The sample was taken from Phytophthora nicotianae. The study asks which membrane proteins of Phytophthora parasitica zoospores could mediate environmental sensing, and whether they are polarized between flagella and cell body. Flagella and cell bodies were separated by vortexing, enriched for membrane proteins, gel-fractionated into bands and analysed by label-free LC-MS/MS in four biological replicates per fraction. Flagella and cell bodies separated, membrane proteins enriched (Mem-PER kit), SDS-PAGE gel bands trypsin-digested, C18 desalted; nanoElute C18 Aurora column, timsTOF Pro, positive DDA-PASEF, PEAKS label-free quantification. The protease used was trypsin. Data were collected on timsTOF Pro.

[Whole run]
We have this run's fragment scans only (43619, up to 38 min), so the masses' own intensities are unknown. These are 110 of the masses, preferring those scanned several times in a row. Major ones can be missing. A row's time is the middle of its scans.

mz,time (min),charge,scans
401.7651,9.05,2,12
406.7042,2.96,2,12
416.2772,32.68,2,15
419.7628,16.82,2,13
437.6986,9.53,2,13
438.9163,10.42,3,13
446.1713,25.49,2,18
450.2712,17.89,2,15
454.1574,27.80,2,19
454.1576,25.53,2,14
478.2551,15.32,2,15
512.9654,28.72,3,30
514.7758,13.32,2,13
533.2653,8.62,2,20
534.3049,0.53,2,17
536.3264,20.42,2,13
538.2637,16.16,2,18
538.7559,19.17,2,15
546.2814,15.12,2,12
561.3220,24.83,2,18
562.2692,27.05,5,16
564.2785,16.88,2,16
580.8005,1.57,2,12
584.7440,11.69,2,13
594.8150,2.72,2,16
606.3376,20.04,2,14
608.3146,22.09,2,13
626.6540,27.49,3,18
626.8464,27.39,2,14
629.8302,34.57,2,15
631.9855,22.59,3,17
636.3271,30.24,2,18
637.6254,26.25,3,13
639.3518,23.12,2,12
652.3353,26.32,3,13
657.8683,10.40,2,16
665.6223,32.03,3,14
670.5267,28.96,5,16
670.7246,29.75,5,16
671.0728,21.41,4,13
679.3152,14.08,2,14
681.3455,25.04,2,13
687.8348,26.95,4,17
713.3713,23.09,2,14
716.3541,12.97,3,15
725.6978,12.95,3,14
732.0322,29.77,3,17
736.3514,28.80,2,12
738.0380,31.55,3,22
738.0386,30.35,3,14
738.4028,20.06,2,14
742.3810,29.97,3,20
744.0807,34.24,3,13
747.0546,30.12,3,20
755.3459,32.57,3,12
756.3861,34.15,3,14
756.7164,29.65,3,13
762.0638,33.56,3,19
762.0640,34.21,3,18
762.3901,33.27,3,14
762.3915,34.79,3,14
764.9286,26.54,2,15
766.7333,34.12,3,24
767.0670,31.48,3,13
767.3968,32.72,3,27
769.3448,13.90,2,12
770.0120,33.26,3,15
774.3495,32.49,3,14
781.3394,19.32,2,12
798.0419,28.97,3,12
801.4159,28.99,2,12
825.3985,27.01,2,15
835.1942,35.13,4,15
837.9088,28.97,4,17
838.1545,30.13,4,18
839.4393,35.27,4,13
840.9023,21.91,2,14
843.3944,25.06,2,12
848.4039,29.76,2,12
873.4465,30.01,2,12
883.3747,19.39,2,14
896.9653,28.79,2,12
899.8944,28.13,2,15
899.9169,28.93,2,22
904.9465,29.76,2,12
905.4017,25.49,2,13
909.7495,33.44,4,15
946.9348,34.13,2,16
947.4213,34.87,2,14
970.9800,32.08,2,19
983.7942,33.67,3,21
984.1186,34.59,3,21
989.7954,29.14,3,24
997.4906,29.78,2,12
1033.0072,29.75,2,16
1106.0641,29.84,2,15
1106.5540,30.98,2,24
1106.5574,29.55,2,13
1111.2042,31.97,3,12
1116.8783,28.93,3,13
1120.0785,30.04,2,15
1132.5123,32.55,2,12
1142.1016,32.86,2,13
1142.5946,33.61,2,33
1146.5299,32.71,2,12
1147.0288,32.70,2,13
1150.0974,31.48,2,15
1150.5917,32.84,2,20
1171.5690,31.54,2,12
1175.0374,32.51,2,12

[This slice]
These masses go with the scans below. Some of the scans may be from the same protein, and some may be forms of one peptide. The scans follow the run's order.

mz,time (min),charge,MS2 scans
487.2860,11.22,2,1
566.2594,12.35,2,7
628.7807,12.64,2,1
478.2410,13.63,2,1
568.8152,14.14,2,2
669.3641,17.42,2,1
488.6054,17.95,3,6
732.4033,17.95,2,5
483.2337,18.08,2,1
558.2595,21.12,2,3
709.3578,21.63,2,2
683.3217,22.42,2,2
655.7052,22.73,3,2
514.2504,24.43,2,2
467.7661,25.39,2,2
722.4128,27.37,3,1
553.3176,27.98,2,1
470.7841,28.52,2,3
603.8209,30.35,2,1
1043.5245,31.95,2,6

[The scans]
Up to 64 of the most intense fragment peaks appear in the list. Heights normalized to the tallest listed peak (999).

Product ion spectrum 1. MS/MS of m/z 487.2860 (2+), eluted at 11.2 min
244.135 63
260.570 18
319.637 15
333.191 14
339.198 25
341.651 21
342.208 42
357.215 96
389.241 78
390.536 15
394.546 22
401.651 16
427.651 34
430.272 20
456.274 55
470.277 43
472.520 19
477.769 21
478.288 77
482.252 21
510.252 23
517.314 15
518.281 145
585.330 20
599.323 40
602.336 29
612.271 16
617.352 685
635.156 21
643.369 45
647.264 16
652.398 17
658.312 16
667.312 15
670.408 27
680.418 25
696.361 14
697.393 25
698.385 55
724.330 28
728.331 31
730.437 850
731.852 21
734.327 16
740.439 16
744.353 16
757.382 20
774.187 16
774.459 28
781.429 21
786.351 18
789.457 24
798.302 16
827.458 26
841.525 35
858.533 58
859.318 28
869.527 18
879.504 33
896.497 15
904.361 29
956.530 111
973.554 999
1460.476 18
Peptide candidates:
- DKIVELEK (99%)
Assignments: 973.55 -> precursor, 730.44 -> y6, 617.35 -> y5, 518.28 -> y4, 357.22 -> b3, 389.24 -> y3, 858.53 -> y7, 827.46 -> b7, 585.33 -> b5

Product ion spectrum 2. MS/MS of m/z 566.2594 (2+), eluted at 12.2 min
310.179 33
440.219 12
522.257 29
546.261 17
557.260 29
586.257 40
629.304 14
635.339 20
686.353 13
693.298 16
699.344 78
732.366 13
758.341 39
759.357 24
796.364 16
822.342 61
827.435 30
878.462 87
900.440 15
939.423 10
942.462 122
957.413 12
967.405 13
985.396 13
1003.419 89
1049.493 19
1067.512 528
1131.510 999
Peptide candidates:
- (+42.01)-M(+15.99)DKLM(+15.99)EYK (99%)
Assignments: 1131.51 -> precursor, 942.46 -> y7, 878.46 -> y7-CH4SO, 699.34 -> y5, 822.34 -> b6, 586.26 -> y4, 758.34 -> b6-CH4SO, 310.18 -> y2, 827.44 -> y6, 522.26 -> y4-CH4SO, 557.26 -> precursor-H2O++, 635.34 -> y5-CH4SO, 546.26 -> b4, 693.30 -> b5, 629.30 -> b5-CH4SO, 985.40 -> b7, 967.41 -> b7-H2O, 957.41 -> a7

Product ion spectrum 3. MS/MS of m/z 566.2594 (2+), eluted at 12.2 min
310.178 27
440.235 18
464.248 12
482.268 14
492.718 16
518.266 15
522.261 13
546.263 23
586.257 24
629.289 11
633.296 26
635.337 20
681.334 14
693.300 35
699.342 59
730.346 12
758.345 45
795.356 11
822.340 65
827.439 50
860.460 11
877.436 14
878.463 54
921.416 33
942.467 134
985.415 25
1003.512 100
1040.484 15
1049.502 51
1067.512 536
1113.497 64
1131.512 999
The same precursor as scan 2 and at about the same time. The peaks in common include that scan's b5, b6, b7, y2, y4, y5, y6 and y7.
Peptide candidates:
- (+42.01)-M(+15.99)DKLM(+15.99)EYK (99%)
Assignments: 1131.51 -> precursor, 942.47 -> y7, 822.34 -> b6, 699.34 -> y5, 878.46 -> y7-CH4SO, 827.44 -> y6, 758.35 -> b6-CH4SO, 693.30 -> b5, 310.18 -> y2, 985.42 -> b7, 586.26 -> y4, 546.26 -> b4, 518.27 -> a4, 681.33 -> y5-H2O, 482.27 -> b4-CH4SO, 522.26 -> y4-CH4SO

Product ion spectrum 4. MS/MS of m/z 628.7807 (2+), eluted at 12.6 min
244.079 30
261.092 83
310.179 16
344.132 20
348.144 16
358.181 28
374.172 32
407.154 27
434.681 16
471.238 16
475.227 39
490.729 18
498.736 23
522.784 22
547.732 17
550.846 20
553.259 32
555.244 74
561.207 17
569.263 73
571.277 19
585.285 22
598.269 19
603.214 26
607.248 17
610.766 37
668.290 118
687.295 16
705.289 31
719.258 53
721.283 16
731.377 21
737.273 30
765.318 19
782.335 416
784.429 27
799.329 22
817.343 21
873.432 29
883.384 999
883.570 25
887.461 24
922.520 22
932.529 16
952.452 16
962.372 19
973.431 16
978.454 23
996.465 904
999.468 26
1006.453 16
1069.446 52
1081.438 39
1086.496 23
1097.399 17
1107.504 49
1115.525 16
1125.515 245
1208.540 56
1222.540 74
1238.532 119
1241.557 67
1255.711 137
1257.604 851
Peptide candidates:
- MEITNDNEYK (99%)
Assignments: 883.38 -> y7, 996.47 -> y8, 782.34 -> y6, 1125.52 -> y9, 668.29 -> y5, 261.09 -> b2, 1107.50 -> y9-H2O, 475.23 -> b4, 553.26 -> y4, 374.17 -> b3, 498.74 -> y8++, 978.45 -> y8-H2O, 765.32 -> y6-NH3, 310.18 -> y2

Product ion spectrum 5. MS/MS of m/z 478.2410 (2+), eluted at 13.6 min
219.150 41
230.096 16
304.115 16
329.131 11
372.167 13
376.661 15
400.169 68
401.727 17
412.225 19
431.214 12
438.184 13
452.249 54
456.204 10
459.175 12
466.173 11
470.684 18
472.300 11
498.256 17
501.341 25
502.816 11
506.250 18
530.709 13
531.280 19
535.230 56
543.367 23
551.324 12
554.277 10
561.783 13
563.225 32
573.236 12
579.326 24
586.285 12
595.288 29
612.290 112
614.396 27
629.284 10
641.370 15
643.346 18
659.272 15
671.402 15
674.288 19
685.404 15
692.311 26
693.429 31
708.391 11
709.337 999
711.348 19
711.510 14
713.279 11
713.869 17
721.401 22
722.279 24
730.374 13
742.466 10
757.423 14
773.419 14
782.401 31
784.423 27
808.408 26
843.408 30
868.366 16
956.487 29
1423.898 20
Peptide candidates:
- FVPC(+57.02)AAYK (98%)
Assignments: 709.34 -> y6, 612.29 -> y5, 452.25 -> y4, 219.15 -> a2, 563.23 -> PC(+57.02)AAY internal, 808.41 -> y7, 692.31 -> y6-NH3, 466.17 -> C(+57.02)AAY internal

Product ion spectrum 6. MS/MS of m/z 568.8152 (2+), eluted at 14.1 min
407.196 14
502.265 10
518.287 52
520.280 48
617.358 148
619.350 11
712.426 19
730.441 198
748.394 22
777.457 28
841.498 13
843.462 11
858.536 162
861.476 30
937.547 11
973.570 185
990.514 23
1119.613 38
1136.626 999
Against scan 1, this peptide measures about 163.06 Da heavier. The peaks in common include scan 1's y4, y5, y6 and y7. Shifted by that mass: scan 1's b3 to 520.28 (b4 here), b5 to 748.39 (b6 here), b7 to 990.51 (b8 here).
Peptide candidates:
- YDKIVELEK (99%)
Assignments: 1136.63 -> precursor, 730.44 -> y6, 973.57 -> y8, 858.54 -> y7, 617.36 -> y5, 518.29 -> y4, 520.28 -> b4, 861.48 -> b7, 990.51 -> b8, 748.39 -> b6, 712.43 -> y6-H2O, 407.20 -> b3, 619.35 -> b5, 843.46 -> b7-H2O, 502.27 -> b4-H2O

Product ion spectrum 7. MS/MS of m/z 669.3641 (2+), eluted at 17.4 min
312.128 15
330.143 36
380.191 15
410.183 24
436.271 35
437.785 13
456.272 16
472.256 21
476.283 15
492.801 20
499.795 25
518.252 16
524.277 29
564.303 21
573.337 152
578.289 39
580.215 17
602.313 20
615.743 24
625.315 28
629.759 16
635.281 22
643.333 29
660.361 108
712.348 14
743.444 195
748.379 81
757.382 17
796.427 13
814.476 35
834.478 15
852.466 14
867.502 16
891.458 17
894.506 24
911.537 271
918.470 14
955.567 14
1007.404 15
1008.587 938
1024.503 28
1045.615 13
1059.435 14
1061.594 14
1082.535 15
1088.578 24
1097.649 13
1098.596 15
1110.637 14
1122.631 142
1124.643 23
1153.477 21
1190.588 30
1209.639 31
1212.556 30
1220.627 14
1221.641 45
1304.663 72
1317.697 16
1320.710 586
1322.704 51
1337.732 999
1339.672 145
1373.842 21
Peptide candidates:
- QSNPPAGLPTTVR (99%)
Assignments: 1008.59 -> y10, 911.54 -> y9, 743.44 -> y7, 573.34 -> y5, 1122.63 -> y11, 660.36 -> precursor-H2O++, 330.14 -> b3, 814.48 -> y8, 894.51 -> y9-NH3, 635.28 -> b7-NH3, 456.27 -> y9++, 476.28 -> y4, 380.19 -> NPPA internal, 312.13 -> b3-H2O

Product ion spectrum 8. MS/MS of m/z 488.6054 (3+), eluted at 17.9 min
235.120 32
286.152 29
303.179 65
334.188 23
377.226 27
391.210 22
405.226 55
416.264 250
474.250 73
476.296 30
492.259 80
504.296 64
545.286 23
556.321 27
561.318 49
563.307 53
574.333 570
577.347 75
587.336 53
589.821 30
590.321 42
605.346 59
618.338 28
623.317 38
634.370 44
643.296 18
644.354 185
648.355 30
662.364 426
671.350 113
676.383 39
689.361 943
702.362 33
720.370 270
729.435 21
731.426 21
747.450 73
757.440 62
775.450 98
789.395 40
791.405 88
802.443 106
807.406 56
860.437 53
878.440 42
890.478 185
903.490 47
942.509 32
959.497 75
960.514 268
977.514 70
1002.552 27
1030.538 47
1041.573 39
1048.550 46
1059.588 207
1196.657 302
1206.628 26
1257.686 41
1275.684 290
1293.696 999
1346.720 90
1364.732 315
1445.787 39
Peptide candidates:
- VAPHVGTIDSALQR (99%)
Assignments: 1293.70 -> y12, 689.36 -> y6, 574.33 -> y5, 662.36 -> b7, 1364.73 -> y13, 1196.66 -> y11, 1275.68 -> y12-H2O, 960.51 -> y9, 416.26 -> y3, 1059.59 -> y10, 644.35 -> b7-H2O, 890.48 -> b9, 671.35 -> y6-H2O, 802.44 -> y7, 775.45 -> b8, 1346.72 -> y13-H2O, 492.26 -> PHVGT internal, 959.50 -> b10-H2O, 747.45 -> a8, 977.51 -> b10, 303.18 -> y2, 504.30 -> b5, 757.44 -> b8-H2O, 605.35 -> PHVGTI internal, 405.23 -> b4, 561.32 -> b6, 903.49 -> y8, 1030.54 -> b11-H2O, 1048.55 -> b11, 634.37 -> a7, 590.32 -> y11-H2O++ 13C, 1041.57 -> y10-H2O, 235.12 -> PH internal, 942.51 -> y9-H2O, 589.82 -> y11-H2O++, 286.15 -> y2-NH3, 556.32 -> y5-H2O, 334.19 -> PHV internal, 391.21 -> PHVG internal

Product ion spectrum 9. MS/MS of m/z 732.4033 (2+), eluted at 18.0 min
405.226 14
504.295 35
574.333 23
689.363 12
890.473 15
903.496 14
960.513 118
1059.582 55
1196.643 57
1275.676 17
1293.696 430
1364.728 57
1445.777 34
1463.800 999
Same neutral mass as scan 8, in a different charge state and at about the same time. Recurring here: that scan's y5, y6, y8, y9, y10, y11, y12 and y13.
Peptide candidates:
- VAPHVGTIDSALQR (99%)
Assignments: 1463.80 -> precursor, 1293.70 -> y12, 960.51 -> y9, 1364.73 -> y13, 1196.64 -> y11, 1059.58 -> y10, 504.30 -> b5, 574.33 -> y5, 1275.68 -> y12-H2O, 890.47 -> b9, 903.50 -> y8, 405.23 -> b4, 689.36 -> y6

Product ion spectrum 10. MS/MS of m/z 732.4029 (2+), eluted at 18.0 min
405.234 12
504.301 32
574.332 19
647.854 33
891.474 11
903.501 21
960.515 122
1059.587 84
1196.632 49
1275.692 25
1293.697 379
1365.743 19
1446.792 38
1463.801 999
Same precursor as scan 9 and at about the same time. The peaks in common include that scan's b5, y5, y8, y9, y10, y11 and y12.
Peptide candidates:
- VAPHVGTIDSALQR (90%)
Assignments: 1463.80 -> precursor, 1293.70 -> y12, 960.52 -> y9, 1059.59 -> y10, 1196.63 -> y11, 504.30 -> b5, 1275.69 -> y12-H2O, 903.50 -> y8, 574.33 -> y5

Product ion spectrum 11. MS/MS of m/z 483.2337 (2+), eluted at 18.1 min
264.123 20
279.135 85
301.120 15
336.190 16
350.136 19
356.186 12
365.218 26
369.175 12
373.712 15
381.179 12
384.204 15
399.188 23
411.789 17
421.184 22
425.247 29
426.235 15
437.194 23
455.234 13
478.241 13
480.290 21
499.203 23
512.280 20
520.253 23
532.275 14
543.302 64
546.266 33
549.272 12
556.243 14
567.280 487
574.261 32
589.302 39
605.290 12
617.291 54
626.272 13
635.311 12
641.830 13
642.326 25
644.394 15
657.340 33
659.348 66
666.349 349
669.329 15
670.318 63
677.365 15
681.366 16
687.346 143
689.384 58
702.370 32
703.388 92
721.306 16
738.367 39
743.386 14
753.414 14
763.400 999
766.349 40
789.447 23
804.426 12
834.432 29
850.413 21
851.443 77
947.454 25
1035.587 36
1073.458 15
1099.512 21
Peptide candidates:
- DSPVSDFAK (65%)
Assignments: 763.40 -> y7, 567.28 -> y5, 666.35 -> y6, 617.29 -> PVSDFA internal, 365.22 -> y3, 399.19 -> b4, 350.14 -> SDF internal, 381.18 -> b4-H2O, 549.27 -> y5-H2O

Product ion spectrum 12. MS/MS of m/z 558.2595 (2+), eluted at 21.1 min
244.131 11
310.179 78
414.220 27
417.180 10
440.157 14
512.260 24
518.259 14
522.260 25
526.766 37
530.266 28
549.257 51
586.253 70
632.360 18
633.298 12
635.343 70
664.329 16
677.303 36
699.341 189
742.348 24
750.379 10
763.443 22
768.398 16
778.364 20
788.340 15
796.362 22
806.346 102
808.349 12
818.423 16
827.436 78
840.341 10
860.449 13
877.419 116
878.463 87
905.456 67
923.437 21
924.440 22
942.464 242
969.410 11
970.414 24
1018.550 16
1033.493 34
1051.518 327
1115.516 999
Compared with scan 2, this peptide measures about 16.00 Da lighter. Recurring here: that scan's y2, y4, y5, y6 and y7. Moved by the same mass: scan 2's b4 to 530.27, b5 to 677.30, b6 to 806.35, b7 to 969.41.
Peptide candidates:
- (+42.01)-MDKLM(+15.99)EYK (99%)
Assignments: 1115.52 -> precursor, 942.46 -> y7, 699.34 -> y5, 806.35 -> b6, 878.46 -> y7-CH4SO, 827.44 -> y6, 310.18 -> y2, 635.34 -> y5-CH4SO, 586.25 -> y4, 549.26 -> precursor-H2O++, 677.30 -> b5, 530.27 -> b4, 414.22 -> y6++, 522.26 -> y4-CH4SO, 512.26 -> b4-H2O, 742.35 -> b6-CH4SO, 763.44 -> y6-CH4SO, 788.34 -> b6-H2O, 969.41 -> b7, 417.18 -> b3

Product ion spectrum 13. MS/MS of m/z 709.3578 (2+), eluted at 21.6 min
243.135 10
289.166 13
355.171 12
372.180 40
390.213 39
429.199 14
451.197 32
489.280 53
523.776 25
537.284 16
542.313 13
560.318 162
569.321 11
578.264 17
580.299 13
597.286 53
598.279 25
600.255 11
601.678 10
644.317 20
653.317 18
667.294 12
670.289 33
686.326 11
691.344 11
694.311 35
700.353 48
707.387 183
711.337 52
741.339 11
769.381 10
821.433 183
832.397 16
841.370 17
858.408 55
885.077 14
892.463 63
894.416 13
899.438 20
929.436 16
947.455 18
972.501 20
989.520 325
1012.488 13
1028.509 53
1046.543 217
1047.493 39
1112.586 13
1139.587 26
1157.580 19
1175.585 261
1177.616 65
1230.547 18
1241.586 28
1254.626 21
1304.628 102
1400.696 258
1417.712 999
Peptide candidates:
- LEEGPANFAVTNR (99%)
Assignments: 1417.71 -> precursor, 989.52 -> y9, 1175.59 -> y11, 1046.54 -> y10, 707.39 -> y6, 821.43 -> y7, 560.32 -> y5, 1304.63 -> y12, 892.46 -> y8, 858.41 -> b8, 1028.51 -> b10, 489.28 -> y4, 597.29 -> b6, 711.34 -> b7, 700.35 -> precursor-H2O++, 372.18 -> b3, 390.21 -> y3, 694.31 -> b7-NH3, 523.78 -> y10++, 972.50 -> y9-NH3, 1157.58 -> y11-H2O, 841.37 -> b8-NH3, 929.44 -> b9, 429.20 -> b4, 289.17 -> y2, 542.31 -> y5-H2O, 243.14 -> b2

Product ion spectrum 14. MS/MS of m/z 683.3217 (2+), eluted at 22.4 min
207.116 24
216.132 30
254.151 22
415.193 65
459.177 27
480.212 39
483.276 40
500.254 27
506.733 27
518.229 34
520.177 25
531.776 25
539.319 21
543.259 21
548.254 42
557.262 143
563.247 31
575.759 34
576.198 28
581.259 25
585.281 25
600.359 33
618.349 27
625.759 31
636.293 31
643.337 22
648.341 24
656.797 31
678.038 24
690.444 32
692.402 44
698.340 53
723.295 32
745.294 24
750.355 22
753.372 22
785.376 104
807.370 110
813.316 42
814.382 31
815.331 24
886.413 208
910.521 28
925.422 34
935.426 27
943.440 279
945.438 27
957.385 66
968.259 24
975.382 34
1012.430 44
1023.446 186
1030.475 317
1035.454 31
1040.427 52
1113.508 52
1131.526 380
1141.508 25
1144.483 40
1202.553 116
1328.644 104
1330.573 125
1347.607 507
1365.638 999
Peptide candidates:
- YATSGTSC(+57.02)FLMK (90%)
Assignments: 1131.53 -> y10, 1030.48 -> y9, 943.44 -> y8, 886.41 -> y7, 557.26 -> y10-H2O++, 1202.55 -> y11, 785.38 -> y6, 957.39 -> b9-H2O, 698.34 -> y5, 1113.51 -> y10-H2O, 480.21 -> b5, 925.42 -> y8-H2O, 975.38 -> b9, 563.25 -> b6-H2O, 506.73 -> y9-H2O++, 581.26 -> b6, 207.12 -> a2

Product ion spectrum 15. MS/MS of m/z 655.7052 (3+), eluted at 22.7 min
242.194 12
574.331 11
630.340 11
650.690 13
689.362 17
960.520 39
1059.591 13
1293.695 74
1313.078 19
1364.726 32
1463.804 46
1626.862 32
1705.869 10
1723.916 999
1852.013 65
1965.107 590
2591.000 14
Compared with scan 8, this peptide measures about 501.30 Da heavier. Recurring here: that scan's y5, y6, y9, y10, y12 and y13.
Peptide candidates:
- IKPYVAPHVGTIDSALQR (99%)
Assignments: 1723.92 -> y16, 1965.11 -> precursor, 1293.70 -> y12, 1852.01 -> y17, 1463.80 -> y14, 960.52 -> y9, 1364.73 -> y13, 1626.86 -> y15, 689.36 -> y6, 1059.59 -> y10, 574.33 -> y5

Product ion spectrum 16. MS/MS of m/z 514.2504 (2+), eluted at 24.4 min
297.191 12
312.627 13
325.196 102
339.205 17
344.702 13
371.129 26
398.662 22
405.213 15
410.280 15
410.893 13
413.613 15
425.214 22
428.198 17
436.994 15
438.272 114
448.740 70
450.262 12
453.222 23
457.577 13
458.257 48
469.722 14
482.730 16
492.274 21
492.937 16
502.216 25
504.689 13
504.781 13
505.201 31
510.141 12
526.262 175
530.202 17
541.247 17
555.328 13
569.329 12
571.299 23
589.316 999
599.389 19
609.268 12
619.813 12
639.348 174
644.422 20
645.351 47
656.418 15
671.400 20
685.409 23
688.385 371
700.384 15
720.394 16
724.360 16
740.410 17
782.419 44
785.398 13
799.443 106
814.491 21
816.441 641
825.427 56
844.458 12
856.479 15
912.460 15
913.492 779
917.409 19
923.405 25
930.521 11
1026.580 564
Peptide candidates:
- DSWITSYR (90%)
Assignments: 526.26 -> y4, 639.35 -> y5, 825.43 -> y6, 425.21 -> y3, 912.46 -> y7
Further peaks fit a co-eluting peptide: LPQVPVSMR (2+, m/z 513.79): 339.21 -> b3, 438.27 -> b4, 589.32 -> y5, 688.39 -> y6, 816.44 -> y7, 913.49 -> y8

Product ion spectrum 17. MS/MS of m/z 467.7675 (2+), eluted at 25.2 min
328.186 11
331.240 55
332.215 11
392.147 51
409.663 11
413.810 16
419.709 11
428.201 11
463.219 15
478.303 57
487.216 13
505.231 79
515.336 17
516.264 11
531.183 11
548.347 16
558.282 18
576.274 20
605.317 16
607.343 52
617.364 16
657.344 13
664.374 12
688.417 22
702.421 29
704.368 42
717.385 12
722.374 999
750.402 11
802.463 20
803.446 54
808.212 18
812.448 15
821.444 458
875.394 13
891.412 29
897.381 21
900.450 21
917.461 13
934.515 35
Peptide candidates:
- LVDEFLAK (99%)
Assignments: 722.37 -> y6, 821.44 -> y7, 505.23 -> DEFL internal, 478.30 -> y4, 607.34 -> y5, 392.15 -> DEF internal, 704.37 -> y6-H2O, 717.39 -> b6, 328.19 -> b3

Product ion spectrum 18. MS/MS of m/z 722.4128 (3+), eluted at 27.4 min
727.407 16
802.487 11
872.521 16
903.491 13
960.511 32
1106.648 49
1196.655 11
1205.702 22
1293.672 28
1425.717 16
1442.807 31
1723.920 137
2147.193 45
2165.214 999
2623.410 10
Compared with scan 15, this peptide measures about 200.12 Da heavier. Recurring here: that scan's y9, y12 and y16.
Peptide candidates:
- SLIKPYVAPHVGTIDSALQR (90%)
Assignments: 2165.21 -> precursor, 1723.92 -> y16, 1106.65 -> b10, 960.51 -> y9, 1293.67 -> y12, 1205.70 -> b11, 872.52 -> b8, 903.49 -> y8, 1196.66 -> y11

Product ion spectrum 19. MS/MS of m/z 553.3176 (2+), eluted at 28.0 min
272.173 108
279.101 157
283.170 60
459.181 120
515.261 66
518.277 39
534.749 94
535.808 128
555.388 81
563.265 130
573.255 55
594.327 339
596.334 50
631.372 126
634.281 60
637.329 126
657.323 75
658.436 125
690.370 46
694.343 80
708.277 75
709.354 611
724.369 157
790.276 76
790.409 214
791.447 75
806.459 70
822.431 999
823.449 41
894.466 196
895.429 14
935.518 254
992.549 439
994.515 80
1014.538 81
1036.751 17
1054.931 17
Peptide candidates:
- LGLIDYGQVK (99%)
Assignments: 822.43 -> y7, 709.35 -> y6, 992.55 -> y9, 594.33 -> y5, 935.52 -> y8, 279.10 -> DY internal

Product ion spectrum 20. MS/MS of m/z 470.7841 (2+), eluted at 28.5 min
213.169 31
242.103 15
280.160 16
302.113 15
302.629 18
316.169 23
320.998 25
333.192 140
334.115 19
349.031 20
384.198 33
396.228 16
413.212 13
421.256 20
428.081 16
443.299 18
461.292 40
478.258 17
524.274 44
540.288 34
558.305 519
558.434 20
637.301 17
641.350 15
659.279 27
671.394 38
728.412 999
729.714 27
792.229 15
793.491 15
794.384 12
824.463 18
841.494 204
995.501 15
Peptide candidates:
- VIGIPQWK (99%)
Assignments: 728.41 -> y6, 558.31 -> y4, 841.49 -> y7, 333.19 -> y2, 671.39 -> y5, 316.17 -> y2-NH3, 421.26 -> y7++, 824.46 -> y7-NH3, 396.23 -> GIPQ internal

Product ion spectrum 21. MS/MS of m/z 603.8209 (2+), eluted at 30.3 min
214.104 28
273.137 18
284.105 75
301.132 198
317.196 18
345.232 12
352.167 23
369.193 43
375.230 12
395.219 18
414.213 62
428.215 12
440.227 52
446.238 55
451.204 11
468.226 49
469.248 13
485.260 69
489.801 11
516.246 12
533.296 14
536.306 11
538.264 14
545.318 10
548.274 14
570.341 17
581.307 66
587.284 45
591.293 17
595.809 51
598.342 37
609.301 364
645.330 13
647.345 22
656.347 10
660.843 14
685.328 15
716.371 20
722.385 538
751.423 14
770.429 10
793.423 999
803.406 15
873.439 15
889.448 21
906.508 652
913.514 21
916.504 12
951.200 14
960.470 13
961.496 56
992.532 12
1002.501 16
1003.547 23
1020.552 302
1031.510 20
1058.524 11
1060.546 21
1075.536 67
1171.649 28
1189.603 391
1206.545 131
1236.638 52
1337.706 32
Peptide candidates:
- WNIALYEAAR (99%)
Assignments: 793.42 -> y7, 906.51 -> y8, 722.39 -> y6, 609.30 -> y5, 1020.55 -> y9, 301.13 -> b2, 284.11 -> b2-NH3, 485.26 -> b4, 581.31 -> b5-NH3, 414.21 -> b3, 961.50 -> b8, 446.24 -> y4, 468.23 -> b4-NH3, 598.34 -> b5, 273.14 -> a2, 317.20 -> y3, 570.34 -> a5, 591.29 -> y5-H2O

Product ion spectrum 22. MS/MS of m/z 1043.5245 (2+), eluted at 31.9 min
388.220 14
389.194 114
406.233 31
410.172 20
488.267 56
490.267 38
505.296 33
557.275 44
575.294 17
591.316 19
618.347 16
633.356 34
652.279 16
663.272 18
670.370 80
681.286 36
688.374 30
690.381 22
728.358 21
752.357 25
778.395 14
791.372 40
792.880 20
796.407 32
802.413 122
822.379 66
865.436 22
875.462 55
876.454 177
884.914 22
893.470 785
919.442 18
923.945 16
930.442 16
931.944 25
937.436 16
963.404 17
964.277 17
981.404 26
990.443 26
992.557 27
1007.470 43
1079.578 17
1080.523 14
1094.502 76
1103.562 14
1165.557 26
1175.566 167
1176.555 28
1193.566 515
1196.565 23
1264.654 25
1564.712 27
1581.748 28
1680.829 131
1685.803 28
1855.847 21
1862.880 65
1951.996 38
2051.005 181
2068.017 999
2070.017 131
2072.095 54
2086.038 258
Peptide candidates: unknown

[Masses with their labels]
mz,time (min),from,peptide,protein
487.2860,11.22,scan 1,DKIVELEK,Receptor expression-enhancing protein 5 (W2M6A0)
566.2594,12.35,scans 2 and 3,(+42.01)-M(+15.99)DKLM(+15.99)EYK,Receptor expression-enhancing protein 5 (W2M6A0)
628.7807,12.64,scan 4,MEITNDNEYK,Pyruvate dehydrogenase E1 component subunit alpha (W2KJA7)
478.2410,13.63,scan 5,FVPC(+57.02)AAYK,a variant or close relative of Tyrosinase copper-binding domain-containing protein (W2LV84)
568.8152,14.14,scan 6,YDKIVELEK,Receptor expression-enhancing protein 5 (W2M6A0)
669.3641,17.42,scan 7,QSNPPAGLPTTVR,FYVE-type domain-containing protein (W2GUK3)
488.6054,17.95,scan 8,VAPHVGTIDSALQR,Receptor expression-enhancing protein 5 (W2M6A0)
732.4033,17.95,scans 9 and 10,VAPHVGTIDSALQR,Receptor expression-enhancing protein 5 (W2M6A0)
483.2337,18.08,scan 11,DSPVSDFAK (uncertain),"Tyrosinase copper-binding domain-containing protein (W2LV84), if the peptide is right"
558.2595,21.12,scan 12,(+42.01)-MDKLM(+15.99)EYK,Receptor expression-enhancing protein 5 (W2M6A0)
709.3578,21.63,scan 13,LEEGPANFAVTNR,Pyruvate dehydrogenase E1 component subunit alpha (W2KJA7)
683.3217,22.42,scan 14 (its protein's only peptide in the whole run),YATSGTSC(+57.02)FLMK,aspartyl aminopeptidase (A0A0W8BYI5) (rests on one peptide)
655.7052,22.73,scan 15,IKPYVAPHVGTIDSALQR,Receptor expression-enhancing protein 5 (W2M6A0)
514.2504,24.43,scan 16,DSWITSYR,Pyruvate dehydrogenase E1 component subunit alpha (W2KJA7)
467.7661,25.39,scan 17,LVDEFLAK,Trafficking protein particle complex subunit (W2L4F4)
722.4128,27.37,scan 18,SLIKPYVAPHVGTIDSALQR,Receptor expression-enhancing protein 5 (W2M6A0)
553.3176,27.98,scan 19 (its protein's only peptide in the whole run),LGLIDYGQVK,Protein kinase domain-containing protein (W2HN75) (rests on one peptide)
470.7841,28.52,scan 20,VIGIPQWK,Tyrosinase copper-binding domain-containing protein (W2LV84)
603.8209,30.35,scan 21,WNIALYEAAR,Tyrosinase copper-binding domain-containing protein (W2LV84)
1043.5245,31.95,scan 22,unassigned,-

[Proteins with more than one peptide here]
- Scans 1, 2, 3, 6, 8, 9, 10, 12, 15 and 18: 6 peptides of Receptor expression-enhancing protein 5 (AM587_10016538, W2M6A0). These scans cover residues 1-8, 18-26 and 136-155 of its 172 residues.
- Scans 4, 13 and 16: 3 peptides of Pyruvate dehydrogenase E1 component subunit alpha (AM587_10014777, W2KJA7). These scans cover residues 44-56, 72-81 and 110-117 of its 402 residues.
- Scans 5, 20 and 21: 3 peptides of Tyrosinase copper-binding domain-containing protein (L917_02739, W2LV84) or of its close relatives. Scan 11 may belong here too.